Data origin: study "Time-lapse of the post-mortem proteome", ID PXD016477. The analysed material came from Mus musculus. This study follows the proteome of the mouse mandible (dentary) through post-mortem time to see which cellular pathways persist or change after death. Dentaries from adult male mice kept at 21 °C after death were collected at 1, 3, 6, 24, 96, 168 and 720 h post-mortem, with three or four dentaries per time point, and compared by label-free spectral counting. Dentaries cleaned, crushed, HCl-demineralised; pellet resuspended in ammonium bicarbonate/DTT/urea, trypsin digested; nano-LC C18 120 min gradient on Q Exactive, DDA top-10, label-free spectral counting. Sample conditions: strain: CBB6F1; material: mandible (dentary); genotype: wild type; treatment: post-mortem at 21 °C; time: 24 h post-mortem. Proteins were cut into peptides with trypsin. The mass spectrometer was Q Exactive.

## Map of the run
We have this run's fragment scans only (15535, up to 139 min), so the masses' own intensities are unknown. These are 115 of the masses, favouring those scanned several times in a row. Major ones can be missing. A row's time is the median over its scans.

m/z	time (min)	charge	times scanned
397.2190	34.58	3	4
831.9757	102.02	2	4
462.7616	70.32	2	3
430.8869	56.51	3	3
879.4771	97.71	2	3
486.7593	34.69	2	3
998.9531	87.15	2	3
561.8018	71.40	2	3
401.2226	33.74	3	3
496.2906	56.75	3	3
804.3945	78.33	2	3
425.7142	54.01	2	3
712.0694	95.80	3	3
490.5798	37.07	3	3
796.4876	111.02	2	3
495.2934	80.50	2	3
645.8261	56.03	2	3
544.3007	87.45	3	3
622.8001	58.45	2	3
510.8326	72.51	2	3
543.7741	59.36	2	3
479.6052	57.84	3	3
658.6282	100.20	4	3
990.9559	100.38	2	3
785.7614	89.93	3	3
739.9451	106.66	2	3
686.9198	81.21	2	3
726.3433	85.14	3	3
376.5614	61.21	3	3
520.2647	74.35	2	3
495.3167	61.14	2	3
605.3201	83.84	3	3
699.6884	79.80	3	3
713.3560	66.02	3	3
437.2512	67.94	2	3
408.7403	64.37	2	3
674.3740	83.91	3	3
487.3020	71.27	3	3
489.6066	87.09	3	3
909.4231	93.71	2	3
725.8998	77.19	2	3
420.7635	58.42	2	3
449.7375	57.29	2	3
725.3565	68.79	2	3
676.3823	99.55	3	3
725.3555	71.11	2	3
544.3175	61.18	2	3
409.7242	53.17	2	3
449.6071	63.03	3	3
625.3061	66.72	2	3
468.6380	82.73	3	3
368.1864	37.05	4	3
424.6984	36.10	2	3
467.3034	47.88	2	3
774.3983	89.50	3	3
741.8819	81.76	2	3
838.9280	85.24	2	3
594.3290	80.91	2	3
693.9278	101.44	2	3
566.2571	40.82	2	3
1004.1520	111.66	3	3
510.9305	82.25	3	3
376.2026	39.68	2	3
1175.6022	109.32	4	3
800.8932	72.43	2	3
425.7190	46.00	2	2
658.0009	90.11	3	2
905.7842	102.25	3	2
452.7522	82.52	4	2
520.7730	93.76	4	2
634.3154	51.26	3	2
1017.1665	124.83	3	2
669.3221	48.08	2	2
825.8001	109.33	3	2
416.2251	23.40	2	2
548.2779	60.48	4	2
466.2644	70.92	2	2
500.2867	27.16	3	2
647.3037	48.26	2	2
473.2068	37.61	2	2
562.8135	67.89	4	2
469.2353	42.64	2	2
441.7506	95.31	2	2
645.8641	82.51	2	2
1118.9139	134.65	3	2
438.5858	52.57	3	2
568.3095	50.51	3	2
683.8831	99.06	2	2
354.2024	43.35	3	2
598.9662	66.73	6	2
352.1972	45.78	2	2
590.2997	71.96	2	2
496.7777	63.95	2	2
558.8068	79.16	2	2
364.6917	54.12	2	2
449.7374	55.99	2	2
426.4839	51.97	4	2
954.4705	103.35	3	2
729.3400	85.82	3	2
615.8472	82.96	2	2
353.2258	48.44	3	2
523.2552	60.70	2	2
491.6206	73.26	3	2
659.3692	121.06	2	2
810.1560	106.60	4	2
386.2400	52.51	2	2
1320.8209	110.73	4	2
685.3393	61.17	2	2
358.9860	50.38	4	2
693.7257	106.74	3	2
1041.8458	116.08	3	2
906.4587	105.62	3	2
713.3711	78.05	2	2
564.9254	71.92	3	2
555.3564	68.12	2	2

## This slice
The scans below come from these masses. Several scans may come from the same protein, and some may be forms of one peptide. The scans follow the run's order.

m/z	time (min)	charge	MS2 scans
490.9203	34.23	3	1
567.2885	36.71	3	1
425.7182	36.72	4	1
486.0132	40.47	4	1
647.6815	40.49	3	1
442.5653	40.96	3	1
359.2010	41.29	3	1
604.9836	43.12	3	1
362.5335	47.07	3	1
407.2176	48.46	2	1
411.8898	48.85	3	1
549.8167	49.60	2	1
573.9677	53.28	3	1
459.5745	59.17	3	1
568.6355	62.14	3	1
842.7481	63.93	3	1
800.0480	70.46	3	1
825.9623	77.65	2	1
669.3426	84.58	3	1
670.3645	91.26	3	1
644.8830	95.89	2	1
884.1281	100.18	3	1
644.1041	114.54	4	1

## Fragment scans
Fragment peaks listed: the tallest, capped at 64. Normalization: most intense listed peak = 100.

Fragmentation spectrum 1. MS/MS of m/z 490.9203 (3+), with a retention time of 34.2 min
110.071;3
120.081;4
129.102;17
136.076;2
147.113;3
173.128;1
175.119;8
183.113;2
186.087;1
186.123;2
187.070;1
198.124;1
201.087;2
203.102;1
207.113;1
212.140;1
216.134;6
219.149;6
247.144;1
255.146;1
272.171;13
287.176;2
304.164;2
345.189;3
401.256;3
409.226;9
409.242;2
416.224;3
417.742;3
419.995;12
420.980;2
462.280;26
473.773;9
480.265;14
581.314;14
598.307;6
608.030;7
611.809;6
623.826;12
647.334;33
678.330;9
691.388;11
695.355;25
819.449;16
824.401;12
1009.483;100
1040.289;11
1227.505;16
Top candidate: SKFVGGAENTAHPR
Chance of being right: 0.98
From: Insulin-like growth factor-binding protein 5 (Igfbp5, Q07079)
Peaks accounted for: 175.119: y1 | 272.171: y2 | 409.226: y3 | 480.265: y4 | 581.314: y5 | 695.355: y6 | 824.401: y7 | 1009.483: y10 | 216.134: b2 | 255.146: y2-NH3 | 678.330: y6-NH3 | 198.124: b2-H2O | 345.189: b3-H2O | 186.087: GGA internal | 201.087: AE internal | 219.149: FV-CO internal | 247.144: FV internal | 304.164: FVG internal | 110.071: imm H | 120.081: imm F

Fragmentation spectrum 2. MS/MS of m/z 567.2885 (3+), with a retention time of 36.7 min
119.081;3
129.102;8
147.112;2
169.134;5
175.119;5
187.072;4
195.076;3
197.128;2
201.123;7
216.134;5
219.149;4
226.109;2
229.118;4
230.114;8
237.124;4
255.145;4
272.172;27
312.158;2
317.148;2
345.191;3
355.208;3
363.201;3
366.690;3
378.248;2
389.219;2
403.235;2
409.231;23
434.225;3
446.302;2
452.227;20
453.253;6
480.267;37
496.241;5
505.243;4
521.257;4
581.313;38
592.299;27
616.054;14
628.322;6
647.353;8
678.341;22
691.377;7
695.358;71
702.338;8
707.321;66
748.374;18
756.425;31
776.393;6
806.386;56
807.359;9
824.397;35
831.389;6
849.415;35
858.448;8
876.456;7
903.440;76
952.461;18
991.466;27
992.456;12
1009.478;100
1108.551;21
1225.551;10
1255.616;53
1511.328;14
Relative to scan 1, the neutral mass is about 229.10 Da heavier. The peaks in common include scan 1's y1, y2, y3, y4, y5, y6, y7 and y10.
Top candidate: TQSKFVGGAENTAHPR
Chance of being right: 0.99
From: Insulin-like growth factor-binding protein 5 (Igfbp5, Q07079)
Peaks accounted for: 175.119: y1 | 272.172: y2 | 409.231: y3 | 480.267: y4 | 581.313: y5 | 695.358: y6 | 824.397: y7 | 952.461: y9 | 1009.478: y10 | 505.243: y10 2+ | 1108.551: y11 | 1255.616: y12 | 230.114: b2 | 317.148: b3 | 691.377: b6 | 876.456: b9 | 255.145: y2-NH3 | 806.386: y7-H2O | 991.466: y10-H2O | 992.456: y10-NH3 | 496.241: y10-H2O 2+ | 858.448: b9-H2O | 216.134: SK internal | 345.191: SKF-H2O internal | 363.201: SKF internal

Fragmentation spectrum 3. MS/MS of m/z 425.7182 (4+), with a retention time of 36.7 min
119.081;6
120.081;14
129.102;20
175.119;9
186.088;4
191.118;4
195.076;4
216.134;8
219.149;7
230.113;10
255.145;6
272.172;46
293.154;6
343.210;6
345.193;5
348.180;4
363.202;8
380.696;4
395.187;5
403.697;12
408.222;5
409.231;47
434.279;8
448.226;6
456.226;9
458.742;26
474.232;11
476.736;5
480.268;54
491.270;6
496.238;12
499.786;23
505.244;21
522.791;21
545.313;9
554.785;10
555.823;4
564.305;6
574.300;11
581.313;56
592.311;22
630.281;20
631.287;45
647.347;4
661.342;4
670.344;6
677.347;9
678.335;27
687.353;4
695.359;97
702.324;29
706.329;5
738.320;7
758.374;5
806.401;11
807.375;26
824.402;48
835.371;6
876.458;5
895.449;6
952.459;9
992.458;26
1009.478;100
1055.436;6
The same neutral mass as scan 2, at another charge and at about the same time. Shared peaks include scan 2's y3, y4, y5, y6, y7, y9, y10 and y10 2+.
Top candidate: TQSKFVGGAENTAHPR
Chance of being right: 0.99
From: Insulin-like growth factor-binding protein 5 (Igfbp5, Q07079)
Peaks accounted for: 175.119: y1 | 272.172: y2 | 409.231: y3 | 480.268: y4 | 581.313: y5 | 695.359: y6 | 348.180: y6 2+ | 824.402: y7 | 448.226: y8 2+ | 952.459: y9 | 476.736: y9 2+ | 1009.478: y10 | 505.244: y10 2+ | 230.113: b2 | 592.311: b5 | 876.458: b9 | 255.145: y2-NH3 | 677.347: y6-H2O | 678.335: y6-NH3 | 807.375: y7-NH3 | 403.697: y7-H2O 2+ | 992.458: y10-NH3 | 496.238: y10-H2O 2+ | 574.300: b5-H2O | 706.329: b14-NH3 2+ | 186.088: GGA internal | 216.134: SK internal | 345.193: SKF-H2O internal | 363.202: SKF internal | 120.081: imm F

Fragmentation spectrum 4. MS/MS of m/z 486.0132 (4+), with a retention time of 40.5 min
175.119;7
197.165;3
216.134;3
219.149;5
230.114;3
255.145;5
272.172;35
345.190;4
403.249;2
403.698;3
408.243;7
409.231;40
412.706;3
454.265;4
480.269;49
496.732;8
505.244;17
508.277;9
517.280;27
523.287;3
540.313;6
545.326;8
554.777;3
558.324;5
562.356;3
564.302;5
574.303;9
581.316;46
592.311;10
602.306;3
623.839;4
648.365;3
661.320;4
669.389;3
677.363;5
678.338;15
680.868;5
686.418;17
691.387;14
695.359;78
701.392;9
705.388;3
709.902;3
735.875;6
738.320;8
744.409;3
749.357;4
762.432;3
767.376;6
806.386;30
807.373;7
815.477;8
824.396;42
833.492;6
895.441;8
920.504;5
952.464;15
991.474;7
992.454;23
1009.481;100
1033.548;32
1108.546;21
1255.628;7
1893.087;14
Against scan 3, the neutral mass is about 241.18 Da heavier. The peaks in common include that scan's y3, y4, y5, y6, y7, y9, y10 and y10 2+. Moved by the same mass: that scan's b5 to 833.492 (b7 here).
Top candidate: KLTQSKFVGGAENTAHPR
Chance of being right: 0.99
From: Insulin-like growth factor-binding protein 5 (Igfbp5, Q07079)
Peaks accounted for: 175.119: y1 | 272.172: y2 | 409.231: y3 | 480.269: y4 | 581.316: y5 | 695.359: y6 | 824.396: y7 | 412.706: y7 2+ | 895.441: y8 | 952.464: y9 | 1009.481: y10 | 505.244: y10 2+ | 1108.546: y11 | 554.777: y11 2+ | 1255.628: y12 | 735.875: y14 2+ | 558.324: b5 | 686.418: b6 | 833.492: b7 | 623.839: b12 2+ | 680.868: b13 2+ | 255.145: y2-NH3 | 678.338: y6-NH3 | 806.386: y7-H2O | 807.373: y7-NH3 | 403.698: y7-H2O 2+ | 991.474: y10-H2O | 992.454: y10-NH3 | 496.732: y10-NH3 2+ | 454.265: b4-NH3 | 540.313: b5-H2O | 669.389: b6-NH3 | 815.477: b7-H2O | 408.243: b7-H2O 2+ | 216.134: SK internal | 230.114: TQ internal

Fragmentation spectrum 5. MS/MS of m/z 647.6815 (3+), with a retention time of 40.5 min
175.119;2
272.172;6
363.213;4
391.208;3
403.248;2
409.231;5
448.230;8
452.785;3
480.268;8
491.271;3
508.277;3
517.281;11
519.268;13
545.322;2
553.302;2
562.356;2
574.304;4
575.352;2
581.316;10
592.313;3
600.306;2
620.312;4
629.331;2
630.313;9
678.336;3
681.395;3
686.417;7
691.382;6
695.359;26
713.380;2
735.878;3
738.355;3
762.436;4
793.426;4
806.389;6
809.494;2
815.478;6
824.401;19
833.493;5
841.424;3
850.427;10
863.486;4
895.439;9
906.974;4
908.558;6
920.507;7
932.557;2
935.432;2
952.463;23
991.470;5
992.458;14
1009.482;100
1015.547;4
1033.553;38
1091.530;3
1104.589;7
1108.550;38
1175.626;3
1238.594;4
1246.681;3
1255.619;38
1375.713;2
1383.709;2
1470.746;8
The same neutral mass as scan 4, at another charge and at about the same time. Shared peaks include that scan's y6, y7, y8, y9, y10, y11, y12 and y14 2+.
Top candidate: KLTQSKFVGGAENTAHPR
Chance of being right: 0.99
From: Insulin-like growth factor-binding protein 5 (Igfbp5, Q07079)
Peaks accounted for: 175.119: y1 | 272.172: y2 | 409.231: y3 | 480.268: y4 | 581.316: y5 | 695.359: y6 | 824.401: y7 | 895.439: y8 | 952.463: y9 | 1009.482: y10 | 1108.550: y11 | 1255.619: y12 | 1383.709: y13 | 1470.746: y14 | 735.878: y14 2+ | 850.427: y16 2+ | 906.974: y17 2+ | 686.417: b6 | 833.493: b7 | 932.557: b8 | 1246.681: b12 | 678.336: y6-NH3 | 806.389: y7-H2O | 935.432: y9-NH3 | 991.470: y10-H2O | 992.458: y10-NH3 | 1091.530: y11-NH3 | 1238.594: y12-NH3 | 841.424: y16-H2O 2+ | 815.478: b7-H2O

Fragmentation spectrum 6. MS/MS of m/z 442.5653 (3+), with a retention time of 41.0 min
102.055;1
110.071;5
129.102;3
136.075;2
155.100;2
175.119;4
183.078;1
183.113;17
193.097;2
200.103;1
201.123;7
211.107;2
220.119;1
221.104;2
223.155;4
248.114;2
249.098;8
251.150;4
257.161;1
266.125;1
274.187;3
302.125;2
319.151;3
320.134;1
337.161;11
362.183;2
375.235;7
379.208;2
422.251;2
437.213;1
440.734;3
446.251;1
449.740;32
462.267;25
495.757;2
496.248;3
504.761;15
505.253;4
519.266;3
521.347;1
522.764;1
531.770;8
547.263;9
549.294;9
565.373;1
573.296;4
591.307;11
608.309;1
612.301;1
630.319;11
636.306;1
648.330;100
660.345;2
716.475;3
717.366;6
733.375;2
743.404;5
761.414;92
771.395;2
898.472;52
Top candidate: EVAQHLGESTVR
Chance of being right: 0.99
From: ATP synthase F(1) complex catalytic subunit beta, mitochondrial (Atp5f1b, P56480)
Peaks accounted for: 175.119: y1 | 274.187: y2 | 375.235: y3 | 462.267: y4 | 591.307: y5 | 648.330: y6 | 761.414: y7 | 898.472: y8 | 449.740: y8 2+ | 257.161: y2-NH3 | 573.296: y5-H2O | 630.319: y6-H2O | 743.404: y7-H2O | 440.734: y8-H2O 2+ | 504.761: y9-H2O 2+ | 505.253: y9-NH3 2+ | 211.107: b2-H2O | 547.263: b5-H2O | 660.345: b6-H2O | 717.366: b7-H2O | 102.055: a1 | 201.123: a2 | 200.103: AQ internal | 223.155: HL-CO internal | 251.150: HL internal | 266.125: QH internal | 337.161: AQH internal | 379.208: QHL internal | 437.213: HLGE internal | 110.071: imm H

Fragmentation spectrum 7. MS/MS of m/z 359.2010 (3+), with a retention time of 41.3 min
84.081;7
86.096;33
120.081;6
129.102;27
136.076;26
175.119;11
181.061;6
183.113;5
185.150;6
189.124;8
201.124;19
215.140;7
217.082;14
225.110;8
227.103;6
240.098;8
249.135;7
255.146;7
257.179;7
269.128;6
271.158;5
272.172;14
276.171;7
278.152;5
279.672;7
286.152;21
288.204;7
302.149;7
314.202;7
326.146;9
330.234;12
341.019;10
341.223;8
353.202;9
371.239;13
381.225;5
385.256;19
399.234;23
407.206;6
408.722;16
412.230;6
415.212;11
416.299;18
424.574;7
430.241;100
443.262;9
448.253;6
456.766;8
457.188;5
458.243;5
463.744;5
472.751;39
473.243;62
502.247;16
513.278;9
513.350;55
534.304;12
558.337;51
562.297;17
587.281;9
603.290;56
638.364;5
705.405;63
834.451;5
Top candidate: LQEFKASPR
Chance of being right: 0.99
From: Insulin-like growth factor-binding protein 5 (Igfbp5, Q07079)
Peaks accounted for: 175.119: y1 | 272.172: y2 | 430.241: y4 | 558.337: y5 | 279.672: y5 2+ | 705.405: y6 | 834.451: y7 | 255.146: y2-NH3 | 412.230: y4-H2O | 271.158: y5-NH3 2+ | 408.722: y7-H2O 2+ | 472.751: y8-H2O 2+ | 473.243: y8-NH3 2+ | 276.171: FK internal | 84.081: imm K-NH3 | 86.096: imm L/I | 120.081: imm F

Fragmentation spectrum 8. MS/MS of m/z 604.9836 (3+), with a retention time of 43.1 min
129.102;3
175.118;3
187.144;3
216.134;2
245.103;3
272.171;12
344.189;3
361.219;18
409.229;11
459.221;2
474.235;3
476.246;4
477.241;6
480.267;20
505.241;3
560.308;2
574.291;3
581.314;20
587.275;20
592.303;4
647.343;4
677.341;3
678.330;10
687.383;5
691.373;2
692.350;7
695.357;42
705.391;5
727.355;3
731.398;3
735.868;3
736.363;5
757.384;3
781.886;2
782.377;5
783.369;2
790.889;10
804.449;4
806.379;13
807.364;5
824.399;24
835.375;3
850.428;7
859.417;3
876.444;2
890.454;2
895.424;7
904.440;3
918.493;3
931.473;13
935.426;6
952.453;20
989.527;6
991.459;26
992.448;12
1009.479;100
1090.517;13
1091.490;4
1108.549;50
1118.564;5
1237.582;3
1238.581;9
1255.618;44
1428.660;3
Compared with scan 3, the neutral mass is about 113.09 Da heavier. Recurring here: scan 3's y3, y4, y5, y6, y7, y9, y10 and y10 2+. Shifted by that mass: that scan's b5 to 705.391 (b6 here), b9 to 989.527 (b10 here).
Top candidate: LTQSKFVGGAENTAHPR
Chance of being right: 0.99
From: Insulin-like growth factor-binding protein 5 (Igfbp5, Q07079)
Peaks accounted for: 175.118: y1 | 272.171: y2 | 409.229: y3 | 480.267: y4 | 581.314: y5 | 695.357: y6 | 824.399: y7 | 895.424: y8 | 952.453: y9 | 1009.479: y10 | 505.241: y10 2+ | 1108.549: y11 | 1255.618: y12 | 692.350: y13 2+ | 735.868: y14 2+ | 850.428: y16 2+ | 705.391: b6 | 804.449: b7 | 918.493: b9 | 989.527: b10 | 1118.564: b11 | 677.341: y6-H2O | 678.330: y6-NH3 | 806.379: y7-H2O | 807.364: y7-NH3 | 935.426: y9-NH3 | 991.459: y10-H2O | 992.448: y10-NH3 | 1238.581: y12-NH3 | 727.355: y14-NH3 2+ | 790.889: y15-H2O 2+ | 687.383: b6-H2O | 344.189: b6-H2O 2+ | 187.144: a2 | 216.134: SK internal | 736.363: y14 2+ isotope

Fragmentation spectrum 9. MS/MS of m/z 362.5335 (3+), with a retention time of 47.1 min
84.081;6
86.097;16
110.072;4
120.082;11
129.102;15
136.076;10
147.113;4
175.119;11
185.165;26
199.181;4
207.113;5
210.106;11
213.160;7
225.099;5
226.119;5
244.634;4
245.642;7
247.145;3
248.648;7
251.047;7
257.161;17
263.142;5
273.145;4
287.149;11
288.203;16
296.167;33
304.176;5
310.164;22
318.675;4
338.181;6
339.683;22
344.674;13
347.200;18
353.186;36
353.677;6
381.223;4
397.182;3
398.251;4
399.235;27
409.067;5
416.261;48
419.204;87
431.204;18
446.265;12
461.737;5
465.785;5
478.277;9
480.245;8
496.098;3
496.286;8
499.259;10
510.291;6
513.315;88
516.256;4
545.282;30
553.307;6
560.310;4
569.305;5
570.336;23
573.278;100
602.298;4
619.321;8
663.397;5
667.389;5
Top candidate: FRDPGPQLR
Chance of being right: 0.99
From: Chromogranin-A (Chga, P26339)
Peaks accounted for: 175.119: y1 | 288.203: y2 | 416.261: y3 | 513.315: y4 | 257.161: y4 2+ | 570.336: y5 | 667.389: y6 | 304.176: b2 | 419.204: b3 | 210.106: b3 2+ | 516.256: b4 | 573.278: b5 | 398.251: y3-H2O | 399.235: y3-NH3 | 496.286: y4-NH3 | 248.648: y4-NH3 2+ | 553.307: y5-NH3 | 287.149: b2-NH3 | 545.282: a5 | 226.119: PQ internal | 86.097: imm L/I | 120.082: imm F

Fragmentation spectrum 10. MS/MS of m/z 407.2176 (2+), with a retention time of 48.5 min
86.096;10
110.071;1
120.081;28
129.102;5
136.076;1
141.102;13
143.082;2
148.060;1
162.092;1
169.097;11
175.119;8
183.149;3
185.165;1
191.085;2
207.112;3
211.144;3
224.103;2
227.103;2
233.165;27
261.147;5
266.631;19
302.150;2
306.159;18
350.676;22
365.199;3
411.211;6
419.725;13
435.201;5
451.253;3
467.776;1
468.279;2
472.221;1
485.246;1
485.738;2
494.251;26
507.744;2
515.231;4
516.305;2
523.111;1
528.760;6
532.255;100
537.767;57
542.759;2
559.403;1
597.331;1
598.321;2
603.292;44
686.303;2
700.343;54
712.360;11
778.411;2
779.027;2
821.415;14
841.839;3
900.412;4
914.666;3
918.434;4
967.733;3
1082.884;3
Top candidate: IPAPEMR
Chance of being right: 0.99
From: Insulin-like growth factor-binding protein 5 (Igfbp5, Q07079)
Peaks accounted for: 175.119: y1 | 306.159: y2 | 435.201: y3 | 532.255: y4 | 266.631: y4 2+ | 603.292: y5 | 302.150: y5 2+ | 700.343: y6 | 350.676: y6 2+ | 211.144: b2 | 515.231: y4-NH3 | 183.149: a2 | 141.102: PA-CO internal | 169.097: PA internal | 227.103: PE internal | 86.096: imm L/I

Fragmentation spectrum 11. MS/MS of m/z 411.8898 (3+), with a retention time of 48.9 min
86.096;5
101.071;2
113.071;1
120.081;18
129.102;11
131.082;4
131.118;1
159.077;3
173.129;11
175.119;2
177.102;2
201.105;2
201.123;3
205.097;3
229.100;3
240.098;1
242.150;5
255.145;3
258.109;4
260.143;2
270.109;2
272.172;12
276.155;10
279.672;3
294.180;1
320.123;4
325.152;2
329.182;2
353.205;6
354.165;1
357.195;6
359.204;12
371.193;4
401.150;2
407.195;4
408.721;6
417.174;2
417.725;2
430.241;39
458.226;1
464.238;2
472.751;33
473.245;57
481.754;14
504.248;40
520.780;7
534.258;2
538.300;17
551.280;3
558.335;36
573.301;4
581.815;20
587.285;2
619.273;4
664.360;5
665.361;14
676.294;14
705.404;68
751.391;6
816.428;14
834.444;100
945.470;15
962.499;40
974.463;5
Compared with scan 7, this peptide measures about 158.07 Da heavier. Recurring here: scan 7's y1, y2, y4, y5, y5 2+, y6 and y7.
Top candidate: ASLQEFKASPR
Chance of being right: 0.99
From: Insulin-like growth factor-binding protein 5 (Igfbp5, Q07079)
Peaks accounted for: 175.119: y1 | 272.172: y2 | 359.204: y3 | 430.241: y4 | 558.335: y5 | 279.672: y5 2+ | 705.404: y6 | 353.205: y6 2+ | 834.444: y7 | 417.725: y7 2+ | 538.300: y9 2+ | 581.815: y10 2+ | 159.077: b2 | 962.499: b9 | 481.754: b9 2+ | 255.145: y2-NH3 | 816.428: y7-H2O | 408.721: y7-H2O 2+ | 573.301: y10-NH3 2+ | 945.470: b9-NH3 | 472.751: b9-H2O 2+ | 473.245: b9-NH3 2+ | 131.082: a2 | 173.129: SL-CO internal | 201.123: SL internal | 240.098: QE-H2O internal | 242.150: LQ internal | 258.109: QE internal | 329.182: SLQ internal | 371.193: LQE internal | 458.226: SLQE internal | 86.096: imm L/I | 101.071: imm Q | 120.081: imm F

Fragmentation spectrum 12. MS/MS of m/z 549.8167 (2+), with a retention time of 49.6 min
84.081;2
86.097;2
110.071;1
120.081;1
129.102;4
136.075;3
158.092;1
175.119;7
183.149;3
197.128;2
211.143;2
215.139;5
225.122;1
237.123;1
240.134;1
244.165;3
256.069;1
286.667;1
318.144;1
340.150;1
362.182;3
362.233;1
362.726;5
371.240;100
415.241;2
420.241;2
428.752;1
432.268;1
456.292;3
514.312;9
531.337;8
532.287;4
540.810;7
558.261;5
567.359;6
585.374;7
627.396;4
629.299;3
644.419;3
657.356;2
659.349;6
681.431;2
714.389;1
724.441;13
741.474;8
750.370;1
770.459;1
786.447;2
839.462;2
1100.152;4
Top candidate: EIDPIVTRR
Chance of being right: 0.99
From: Laminin subunit alpha-2 (Lama2, Q60675)
Peaks accounted for: 175.119: y1 | 432.268: y3 | 531.337: y4 | 644.419: y5 | 741.474: y6 | 371.240: y6 2+ | 428.752: y7 2+ | 158.092: y1-NH3 | 415.241: y3-NH3 | 514.312: y4-NH3 | 627.396: y5-NH3 | 724.441: y6-NH3 | 362.233: y6-H2O 2+ | 362.726: y6-NH3 2+ | 420.241: y7-NH3 2+ | 225.122: b2-H2O | 340.150: b3-H2O | 215.139: a2 | 540.810: prec-H2O 2+ | 183.149: PI-CO internal | 211.143: PI internal | 567.359: PIVTR internal | 86.097: imm L/I

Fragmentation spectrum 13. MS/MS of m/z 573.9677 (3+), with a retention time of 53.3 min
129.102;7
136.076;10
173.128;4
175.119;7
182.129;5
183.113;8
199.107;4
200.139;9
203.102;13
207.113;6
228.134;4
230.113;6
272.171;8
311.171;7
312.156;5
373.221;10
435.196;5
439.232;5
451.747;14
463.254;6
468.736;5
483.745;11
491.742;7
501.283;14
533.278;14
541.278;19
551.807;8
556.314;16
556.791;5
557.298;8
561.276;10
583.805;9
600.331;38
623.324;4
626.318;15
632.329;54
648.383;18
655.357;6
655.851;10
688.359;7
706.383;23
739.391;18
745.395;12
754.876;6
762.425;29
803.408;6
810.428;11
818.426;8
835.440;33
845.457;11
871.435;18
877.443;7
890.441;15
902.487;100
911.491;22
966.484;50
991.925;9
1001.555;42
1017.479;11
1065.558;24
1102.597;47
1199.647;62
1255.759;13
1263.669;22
Top candidate: QVTQPTVGM(ox)NFKTPR
Chance of being right: 0.99
From: Small ribosomal subunit protein eS17 (Rps17, P63276)
Peaks accounted for: 175.119: y1 | 272.171: y2 | 373.221: y3 | 648.383: y5 | 762.425: y6 | 966.484: y8 | 483.745: y8 2+ | 1065.558: y9 | 533.278: y9 2+ | 583.805: y10 2+ | 1263.669: y11 | 632.329: y11 2+ | 228.134: b2 | 745.395: y6-NH3 | 845.457: y7-CH4SO | 902.487: y8-CH4SO | 451.747: y8-CH4SO 2+ | 1001.555: y9-CH4SO | 501.283: y9-CH4SO 2+ | 1102.597: y10-CH4SO | 551.807: y10-CH4SO 2+ | 1199.647: y11-CH4SO | 600.331: y11-CH4SO 2+ | 623.324: y11-H2O 2+ | 311.171: b3-H2O | 312.156: b3-NH3 | 439.232: b4-H2O | 200.139: a2

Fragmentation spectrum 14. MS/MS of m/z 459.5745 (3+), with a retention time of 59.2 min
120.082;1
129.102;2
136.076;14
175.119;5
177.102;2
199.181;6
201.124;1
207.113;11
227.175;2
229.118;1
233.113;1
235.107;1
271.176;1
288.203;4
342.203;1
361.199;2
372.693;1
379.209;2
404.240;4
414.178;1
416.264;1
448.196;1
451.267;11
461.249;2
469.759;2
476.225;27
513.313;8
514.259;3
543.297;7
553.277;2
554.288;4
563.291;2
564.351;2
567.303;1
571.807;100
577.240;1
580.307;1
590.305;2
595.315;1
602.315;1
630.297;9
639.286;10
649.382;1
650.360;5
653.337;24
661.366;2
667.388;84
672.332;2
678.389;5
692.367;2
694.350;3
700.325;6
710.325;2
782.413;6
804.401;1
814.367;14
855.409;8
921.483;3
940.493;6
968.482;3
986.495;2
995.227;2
Compared with scan 9, the neutral mass is about 291.12 Da heavier. Recurring here: that scan's y1, y2, y3, y4 and y6. Moved by the same mass: that scan's b3 to 710.325 (b6 here).
Top candidate: AYGFRDPGPQLR
Chance of being right: 0.99
From: Chromogranin-A (Chga, P26339)
Peaks accounted for: 175.119: y1 | 288.203: y2 | 416.264: y3 | 513.313: y4 | 667.388: y6 | 782.413: y7 | 469.759: y8 2+ | 543.297: y9 2+ | 571.807: y10 2+ | 653.337: y11 2+ | 235.107: b2 | 710.325: b6 | 271.176: y2-NH3 | 650.360: y6-NH3 | 921.483: y8-NH3 | 461.249: y8-NH3 2+ | 563.291: y10-NH3 2+ | 207.113: a2 | 361.199: GFR internal | 476.225: GFRD internal | 120.082: imm F | 136.076: imm Y

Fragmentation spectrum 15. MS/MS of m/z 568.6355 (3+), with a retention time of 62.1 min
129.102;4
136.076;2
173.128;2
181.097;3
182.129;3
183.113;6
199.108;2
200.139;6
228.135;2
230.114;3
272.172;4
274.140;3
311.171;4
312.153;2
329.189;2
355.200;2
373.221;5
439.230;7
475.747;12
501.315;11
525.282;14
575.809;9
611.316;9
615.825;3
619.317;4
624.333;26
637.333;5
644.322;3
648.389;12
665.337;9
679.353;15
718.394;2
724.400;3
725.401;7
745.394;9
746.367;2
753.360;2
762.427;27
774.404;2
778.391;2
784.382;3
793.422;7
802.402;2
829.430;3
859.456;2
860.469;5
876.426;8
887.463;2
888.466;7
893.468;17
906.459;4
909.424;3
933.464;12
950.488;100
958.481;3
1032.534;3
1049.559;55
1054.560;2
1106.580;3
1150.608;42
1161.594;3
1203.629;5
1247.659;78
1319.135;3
Compared with scan 13, this peptide measures about 16.00 Da lighter. Shared peaks include scan 13's b2, y2, y3, y5 and y6. Moved by the same mass, divided by the ion's charge: scan 13's y8 to 950.488, y8 2+ to 475.747, y9 to 1049.559, y9 2+ to 525.282, y10 2+ to 575.809.
Top candidate: QVTQPTVGMNFKTPR
Chance of being right: 0.99
From: Small ribosomal subunit protein eS17 (Rps17, P63276)
Peaks accounted for: 272.172: y2 | 373.221: y3 | 501.315: y4 | 648.389: y5 | 762.427: y6 | 893.468: y7 | 950.488: y8 | 475.747: y8 2+ | 1049.559: y9 | 525.282: y9 2+ | 1150.608: y10 | 575.809: y10 2+ | 1247.659: y11 | 624.333: y11 2+ | 228.135: b2 | 745.394: y6-NH3 | 933.464: y8-NH3 | 1032.534: y9-NH3 | 615.825: y11-NH3 2+ | 679.353: y12-H2O 2+ | 311.171: b3-H2O | 312.153: b3-NH3 | 439.230: b4-H2O | 637.333: b6-H2O | 793.422: b8-H2O | 200.139: a2 | 181.097: PT-H2O internal | 199.108: PT internal | 230.114: TQ internal | 355.200: PTVG internal

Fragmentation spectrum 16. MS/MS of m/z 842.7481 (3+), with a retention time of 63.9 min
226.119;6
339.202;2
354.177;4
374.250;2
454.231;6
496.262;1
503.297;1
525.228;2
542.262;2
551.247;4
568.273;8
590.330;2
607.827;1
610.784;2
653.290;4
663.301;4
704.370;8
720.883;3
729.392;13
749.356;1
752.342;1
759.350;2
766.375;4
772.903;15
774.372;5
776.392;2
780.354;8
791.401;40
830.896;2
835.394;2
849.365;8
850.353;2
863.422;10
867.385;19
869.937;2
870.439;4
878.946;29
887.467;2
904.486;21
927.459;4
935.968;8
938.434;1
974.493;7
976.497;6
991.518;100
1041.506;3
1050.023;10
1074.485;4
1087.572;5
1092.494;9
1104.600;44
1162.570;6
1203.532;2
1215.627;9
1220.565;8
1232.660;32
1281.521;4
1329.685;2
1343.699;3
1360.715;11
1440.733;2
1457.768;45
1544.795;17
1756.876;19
Top candidate: MAPQLDNPDSPQQISISNSEARK
Chance of being right: 0.99
From: Laminin subunit alpha-2 (Lama2, Q60675)
Peaks accounted for: 374.250: y3 | 503.297: y4 | 590.330: y5 | 704.370: y6 | 791.401: y7 | 904.486: y8 | 991.518: y9 | 496.262: y9 2+ | 1104.600: y10 | 1232.660: y11 | 1360.715: y12 | 1457.768: y13 | 729.392: y13 2+ | 1544.795: y14 | 772.903: y14 2+ | 1756.876: y16 | 878.946: y16 2+ | 935.968: y17 2+ | 1050.023: y19 2+ | 1162.570: y21 2+ | 774.372: y7-NH3 | 887.467: y8-NH3 | 974.493: y9-NH3 | 1087.572: y10-NH3 | 1215.627: y11-NH3 | 607.827: y11-H2O 2+ | 1343.699: y12-NH3 | 1440.733: y13-NH3 | 720.883: y13-NH3 2+ | 869.937: y16-H2O 2+ | 870.439: y16-NH3 2+ | 927.459: y17-NH3 2+ | 1041.506: y19-NH3 2+ | 752.342: b7-H2O | 226.119: PQ internal | 339.202: PQL internal | 354.177: PQQ internal | 454.231: PQLD internal | 525.228: PDSPQ internal | 568.273: PQLDN internal | 653.290: PDSPQQ internal

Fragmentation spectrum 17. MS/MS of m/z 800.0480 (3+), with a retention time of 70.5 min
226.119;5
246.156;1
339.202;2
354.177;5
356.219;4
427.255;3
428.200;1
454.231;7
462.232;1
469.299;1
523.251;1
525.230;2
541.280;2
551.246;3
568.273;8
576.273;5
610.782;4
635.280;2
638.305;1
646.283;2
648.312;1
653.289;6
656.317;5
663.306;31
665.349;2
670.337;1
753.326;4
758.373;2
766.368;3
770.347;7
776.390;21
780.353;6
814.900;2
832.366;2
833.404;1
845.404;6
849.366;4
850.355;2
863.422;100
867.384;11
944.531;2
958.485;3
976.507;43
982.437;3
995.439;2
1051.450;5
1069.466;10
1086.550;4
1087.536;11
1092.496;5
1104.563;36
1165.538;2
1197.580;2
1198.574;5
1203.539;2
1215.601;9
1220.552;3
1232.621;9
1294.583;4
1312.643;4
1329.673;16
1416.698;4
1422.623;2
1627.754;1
Against scan 16, the neutral mass is about 128.10 Da lighter. Shifted by that mass: that scan's y3 to 246.156 (y2 here), y5 to 462.232 (y4 here), y6 to 576.273 (y5 here), y7 to 663.306 (y6 here), y8 to 776.390 (y7 here).
Top candidate: MAPQLDNPDSPQQISISNSEAR
Chance of being right: 0.99
From: Laminin subunit alpha-2 (Lama2, Q60675)
Peaks accounted for: 246.156: y2 | 462.232: y4 | 576.273: y5 | 663.306: y6 | 776.390: y7 | 863.422: y8 | 976.507: y9 | 1104.563: y10 | 1232.621: y11 | 1329.673: y12 | 665.349: y12 2+ | 1416.698: y13 | 766.368: y14 2+ | 814.900: y15 2+ | 428.200: b4 | 541.280: b5 | 656.317: b6 | 770.347: b7 | 982.437: b9 | 1069.466: b10 | 1294.583: b12 | 1422.623: b13 | 646.283: y6-NH3 | 758.373: y7-H2O | 845.404: y8-H2O | 958.485: y9-H2O | 1086.550: y10-H2O | 1087.536: y10-NH3 | 1215.601: y11-NH3 | 1312.643: y12-NH3 | 638.305: b6-H2O | 753.326: b7-NH3 | 1051.450: b10-H2O | 226.119: PQ internal | 339.202: PQL internal | 354.177: PQQ internal | 454.231: PQLD internal | 525.230: PDSPQ internal | 568.273: PQLDN internal | 653.289: PDSPQQ internal

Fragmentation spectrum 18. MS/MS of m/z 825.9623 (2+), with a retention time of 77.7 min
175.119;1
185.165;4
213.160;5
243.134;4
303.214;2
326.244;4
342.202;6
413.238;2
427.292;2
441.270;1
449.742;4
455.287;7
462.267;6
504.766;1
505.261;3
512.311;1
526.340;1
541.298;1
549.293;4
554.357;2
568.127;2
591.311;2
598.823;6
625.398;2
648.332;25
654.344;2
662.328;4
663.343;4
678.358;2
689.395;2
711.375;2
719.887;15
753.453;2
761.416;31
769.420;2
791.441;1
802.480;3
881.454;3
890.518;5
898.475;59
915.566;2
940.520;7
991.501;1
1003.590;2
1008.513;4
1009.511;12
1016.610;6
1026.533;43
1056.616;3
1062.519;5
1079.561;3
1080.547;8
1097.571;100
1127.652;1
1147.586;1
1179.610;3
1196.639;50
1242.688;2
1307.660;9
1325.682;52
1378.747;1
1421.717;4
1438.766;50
Against scan 6, this peptide measures about 325.24 Da heavier. Shared peaks include that scan's y1, y4, y5, y6, y7, y8 and y8 2+.
Top candidate: LVLEVAQHLGESTVR
Chance of being right: 0.99
From: ATP synthase F(1) complex catalytic subunit beta, mitochondrial (Atp5f1b, P56480)
Peaks accounted for: 175.119: y1 | 462.267: y4 | 591.311: y5 | 648.332: y6 | 761.416: y7 | 898.475: y8 | 449.742: y8 2+ | 1026.533: y9 | 1097.571: y10 | 549.293: y10 2+ | 1196.639: y11 | 598.823: y11 2+ | 1325.682: y12 | 663.343: y12 2+ | 1438.766: y13 | 719.887: y13 2+ | 769.420: y14 2+ | 213.160: b2 | 326.244: b3 | 455.287: b4 | 554.357: b5 | 625.398: b6 | 753.453: b7 | 890.518: b8 | 1003.590: b9 | 881.454: y8-NH3 | 1009.511: y9-NH3 | 504.766: y9-H2O 2+ | 505.261: y9-NH3 2+ | 1079.561: y10-H2O | 1080.547: y10-NH3 | 1179.610: y11-NH3 | 1307.660: y12-H2O | 654.344: y12-H2O 2+ | 711.375: y13-NH3 2+ | 185.165: a2 | 427.292: a4 | 243.134: LE internal | 342.202: VLE internal | 413.238: LEVA internal | 441.270: VLEV internal

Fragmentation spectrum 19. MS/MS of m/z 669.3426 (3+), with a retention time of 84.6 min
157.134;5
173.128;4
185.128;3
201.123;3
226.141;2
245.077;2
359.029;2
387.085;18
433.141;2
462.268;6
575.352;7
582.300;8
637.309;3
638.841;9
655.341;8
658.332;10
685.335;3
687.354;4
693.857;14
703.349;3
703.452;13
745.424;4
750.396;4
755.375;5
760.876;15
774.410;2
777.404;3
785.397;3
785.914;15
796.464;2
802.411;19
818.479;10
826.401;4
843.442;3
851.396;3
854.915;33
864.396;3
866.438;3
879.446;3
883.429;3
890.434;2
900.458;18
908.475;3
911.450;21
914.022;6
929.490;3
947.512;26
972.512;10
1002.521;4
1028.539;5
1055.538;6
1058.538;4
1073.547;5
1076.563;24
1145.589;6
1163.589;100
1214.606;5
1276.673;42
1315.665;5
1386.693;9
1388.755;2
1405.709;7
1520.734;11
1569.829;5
Top candidate: AILGMDELSEEDKLTVSR
Chance of being right: 0.99
From: ATP synthase F(1) complex catalytic subunit beta, mitochondrial (Atp5f1b, P56480)
Peaks accounted for: 462.268: y4 | 575.352: y5 | 703.452: y6 | 818.479: y7 | 947.512: y8 | 1076.563: y9 | 1163.589: y10 | 582.300: y10 2+ | 1276.673: y11 | 638.841: y11 2+ | 1405.709: y12 | 703.349: y12 2+ | 1520.734: y13 | 760.876: y13 2+ | 826.401: y14 2+ | 854.915: y15 2+ | 911.450: y16 2+ | 185.128: b2 | 843.442: b8 | 929.490: y8-H2O | 1058.538: y9-H2O | 1145.589: y10-H2O | 157.134: a2 | 173.128: LS-CO internal | 201.123: LS internal | 245.077: DE internal | 433.141: GMDE internal

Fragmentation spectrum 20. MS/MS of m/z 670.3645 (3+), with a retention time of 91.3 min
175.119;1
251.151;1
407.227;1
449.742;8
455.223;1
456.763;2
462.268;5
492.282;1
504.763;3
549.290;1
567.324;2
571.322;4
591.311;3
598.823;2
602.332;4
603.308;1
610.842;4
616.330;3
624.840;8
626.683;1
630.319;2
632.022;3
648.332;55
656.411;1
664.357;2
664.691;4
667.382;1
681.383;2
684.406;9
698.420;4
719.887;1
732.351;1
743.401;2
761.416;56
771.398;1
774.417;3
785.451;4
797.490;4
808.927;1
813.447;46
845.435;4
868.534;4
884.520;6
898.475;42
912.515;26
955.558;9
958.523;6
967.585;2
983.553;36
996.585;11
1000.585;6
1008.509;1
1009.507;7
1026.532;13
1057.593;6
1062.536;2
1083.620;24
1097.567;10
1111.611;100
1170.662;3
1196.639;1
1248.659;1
Relative to scan 18, this peptide measures about 358.16 Da heavier. Shared peaks include scan 18's y8, y8 2+, y9, y10, y10 2+, y11, y11 2+ and y13 2+. Moved by the same mass: scan 18's b2 to 571.322 (b5 here), b3 to 684.406 (b6 here), b4 to 813.447 (b7 here), b5 to 912.515 (b8 here), b6 to 983.553 (b9 here).
Top candidate: DSRLVLEVAQHLGESTVR
Chance of being right: 0.99
From: ATP synthase F(1) complex catalytic subunit beta, mitochondrial (Atp5f1b, P56480)
Peaks accounted for: 175.119: y1 | 462.268: y4 | 591.311: y5 | 648.332: y6 | 761.416: y7 | 898.475: y8 | 449.742: y8 2+ | 1026.532: y9 | 1097.567: y10 | 549.290: y10 2+ | 1196.639: y11 | 598.823: y11 2+ | 719.887: y13 2+ | 632.022: y17 3+ | 571.322: b5 | 684.406: b6 | 813.447: b7 | 407.227: b7 2+ | 912.515: b8 | 456.763: b8 2+ | 983.553: b9 | 492.282: b9 2+ | 1111.611: b10 | 624.840: b11 2+ | 681.383: b12 2+ | 774.417: b14 2+ | 630.319: y6-H2O | 743.401: y7-H2O | 1009.507: y9-NH3 | 504.763: y9-H2O 2+ | 455.223: b4-NH3 | 667.382: b6-NH3 | 616.330: b11-NH3 2+ | 808.927: b15-H2O 2+ | 656.411: a6 | 785.451: a7 | 884.520: a8 | 955.558: a9 | 1083.620: a10 | 664.357: prec-H2O 3+ | 664.691: prec-NH3 3+ | 251.151: HL internal

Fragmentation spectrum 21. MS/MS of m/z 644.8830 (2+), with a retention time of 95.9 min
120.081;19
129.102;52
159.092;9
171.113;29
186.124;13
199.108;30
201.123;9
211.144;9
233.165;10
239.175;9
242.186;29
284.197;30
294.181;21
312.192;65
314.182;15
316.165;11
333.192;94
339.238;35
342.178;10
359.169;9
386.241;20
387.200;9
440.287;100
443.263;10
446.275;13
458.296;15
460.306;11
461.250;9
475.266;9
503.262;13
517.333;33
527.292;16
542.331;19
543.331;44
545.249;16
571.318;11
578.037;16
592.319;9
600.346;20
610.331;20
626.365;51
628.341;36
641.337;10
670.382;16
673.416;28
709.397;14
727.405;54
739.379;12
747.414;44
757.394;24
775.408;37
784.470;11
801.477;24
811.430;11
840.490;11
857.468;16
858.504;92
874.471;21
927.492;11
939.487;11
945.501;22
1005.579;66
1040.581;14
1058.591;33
Top candidate: IGLFGGAGVGKTVL
Chance of being right: 0.99
From: ATP synthase F(1) complex catalytic subunit beta, mitochondrial (Atp5f1b, P56480)
Peaks accounted for: 460.306: y4 | 517.333: y5 | 673.416: y7 | 801.477: y9 | 858.504: y10 | 1005.579: y11 | 171.113: b2 | 284.197: b3 | 1058.591: b12 | 784.470: y9-NH3 | 840.490: y10-H2O | 527.292: b6-H2O | 1040.581: b12-H2O | 386.241: VGKT internal | 120.081: imm F

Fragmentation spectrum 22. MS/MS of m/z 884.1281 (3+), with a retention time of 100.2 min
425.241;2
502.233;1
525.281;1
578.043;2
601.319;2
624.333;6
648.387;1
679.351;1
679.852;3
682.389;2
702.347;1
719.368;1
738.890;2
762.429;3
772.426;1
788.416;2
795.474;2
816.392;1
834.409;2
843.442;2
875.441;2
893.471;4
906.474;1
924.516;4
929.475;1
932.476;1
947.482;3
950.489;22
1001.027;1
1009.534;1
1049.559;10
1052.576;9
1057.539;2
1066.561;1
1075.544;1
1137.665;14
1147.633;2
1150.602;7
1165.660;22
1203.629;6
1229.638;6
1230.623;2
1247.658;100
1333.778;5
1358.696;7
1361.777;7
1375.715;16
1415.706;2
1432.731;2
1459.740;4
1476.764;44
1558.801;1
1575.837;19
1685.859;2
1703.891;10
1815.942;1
Against scan 15, the neutral mass is about 946.48 Da heavier. Recurring here: scan 15's y6, y7, y8, y9, y9 2+, y10, y11 and y11 2+.
Top candidate: LDFGSLSNLQVTQPTVGMNFKTPR
Chance of being right: 0.99
From: Small ribosomal subunit protein eS17 (Rps17, P63276)
Peaks accounted for: 648.387: y5 | 762.429: y6 | 893.471: y7 | 950.489: y8 | 1049.559: y9 | 525.281: y9 2+ | 1150.602: y10 | 1247.658: y11 | 624.333: y11 2+ | 1375.715: y12 | 1476.764: y13 | 738.890: y13 2+ | 1575.837: y14 | 788.416: y14 2+ | 1703.891: y15 | 1009.534: y18 2+ | 834.409: b8 | 947.482: b9 | 1075.544: b10 | 932.476: y8-H2O | 1229.638: y11-H2O | 1230.623: y11-NH3 | 1358.696: y12-NH3 | 679.351: y12-H2O 2+ | 679.852: y12-NH3 2+ | 1459.740: y13-NH3 | 1558.801: y14-NH3 | 843.442: y15-H2O 2+ | 1001.027: y18-NH3 2+ | 502.233: b5-H2O | 702.347: b7-H2O | 816.392: b8-H2O | 929.475: b9-H2O | 1057.539: b10-H2O

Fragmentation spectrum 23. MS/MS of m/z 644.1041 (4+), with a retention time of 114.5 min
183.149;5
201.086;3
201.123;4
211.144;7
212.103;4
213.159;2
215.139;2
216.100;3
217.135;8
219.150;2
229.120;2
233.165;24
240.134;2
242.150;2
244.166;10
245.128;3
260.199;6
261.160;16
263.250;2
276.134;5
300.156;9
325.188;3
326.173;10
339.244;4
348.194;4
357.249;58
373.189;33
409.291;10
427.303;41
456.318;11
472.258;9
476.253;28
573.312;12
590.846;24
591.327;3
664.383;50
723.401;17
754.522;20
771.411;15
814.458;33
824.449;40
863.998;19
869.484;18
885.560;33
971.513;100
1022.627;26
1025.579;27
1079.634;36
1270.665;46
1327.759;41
Top candidate: FLSQPFQVAEVFTGHMGKLVPLK
Chance of being right: 0.99
From: ATP synthase F(1) complex catalytic subunit beta, mitochondrial (Atp5f1b, P56480)
Peaks accounted for: 260.199: y2 | 357.249: y3 | 456.318: y4 | 754.522: y7 | 885.560: y8 | 1022.627: y9 | 1079.634: y10 | 590.846: y11 2+ | 1327.759: y12 | 664.383: y12 2+ | 261.160: b2 | 348.194: b3 | 476.253: b4 | 573.312: b5 | 233.165: a2 | 183.149: PL-CO internal | 201.086: AE internal | 201.123: LS internal | 211.144: PL internal | 213.159: LV internal | 216.100: SQ internal | 217.135: PF-CO internal | 229.120: EV internal | 245.128: PF internal | 276.134: FQ internal | 300.156: VAE internal | 373.189: QPF internal | 472.258: PFQV internal

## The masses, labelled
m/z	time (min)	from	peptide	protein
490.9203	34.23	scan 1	SKFVGGAENTAHPR	Igfbp5
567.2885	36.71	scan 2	TQSKFVGGAENTAHPR	Igfbp5
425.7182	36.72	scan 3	TQSKFVGGAENTAHPR	Igfbp5
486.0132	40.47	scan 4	KLTQSKFVGGAENTAHPR	Igfbp5
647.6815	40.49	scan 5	KLTQSKFVGGAENTAHPR	Igfbp5
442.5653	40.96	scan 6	EVAQHLGESTVR	Atp5f1b
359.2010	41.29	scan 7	LQEFKASPR	Igfbp5
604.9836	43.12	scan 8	LTQSKFVGGAENTAHPR	Igfbp5
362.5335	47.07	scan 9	FRDPGPQLR	Chga
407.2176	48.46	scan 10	IPAPEMR	Igfbp5
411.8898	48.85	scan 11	ASLQEFKASPR	Igfbp5
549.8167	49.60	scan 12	EIDPIVTRR	Lama2
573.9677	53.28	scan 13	QVTQPTVGM(ox)NFKTPR	Rps17
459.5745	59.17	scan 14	AYGFRDPGPQLR	Chga
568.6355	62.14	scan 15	QVTQPTVGMNFKTPR	Rps17
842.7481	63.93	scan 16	MAPQLDNPDSPQQISISNSEARK	Lama2
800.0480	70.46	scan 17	MAPQLDNPDSPQQISISNSEAR	Lama2
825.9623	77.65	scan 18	LVLEVAQHLGESTVR	Atp5f1b
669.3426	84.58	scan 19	AILGMDELSEEDKLTVSR	Atp5f1b
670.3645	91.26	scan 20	DSRLVLEVAQHLGESTVR	Atp5f1b
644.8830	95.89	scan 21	IGLFGGAGVGKTVL	Atp5f1b
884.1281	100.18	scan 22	LDFGSLSNLQVTQPTVGMNFKTPR	Rps17
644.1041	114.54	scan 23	FLSQPFQVAEVFTGHMGKLVPLK	Atp5f1b

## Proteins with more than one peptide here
- Scans 1, 2, 3, 4, 5, 7, 8, 10 and 11: 7 peptides of Insulin-like growth factor-binding protein 5 (Igfbp5, Q07079). These scans cover residues 158-175, 177-183 and 197-207 of its 271 residues.
- Scans 6, 18, 19, 20, 21 and 23: 6 peptides of ATP synthase F(1) complex catalytic subunit beta, mitochondrial (Atp5f1b, P56480). These scans cover residues 92-109, 202-215, 439-456 and 463-485 of its 529 residues.
- Scans 9 and 14: 2 peptides of Chromogranin-A (Chga, P26339). These scans cover residues 392-403 of its 463 residues.
- Scans 12, 16 and 17: 3 peptides of Laminin subunit alpha-2 (Lama2, Q60675). These scans cover residues 261-269 and 550-572 of its 3118 residues.
- Scans 13, 15 and 22: 2 peptides of Small ribosomal subunit protein eS17 (Rps17, P63276). These scans cover residues 109-132 of its 135 residues.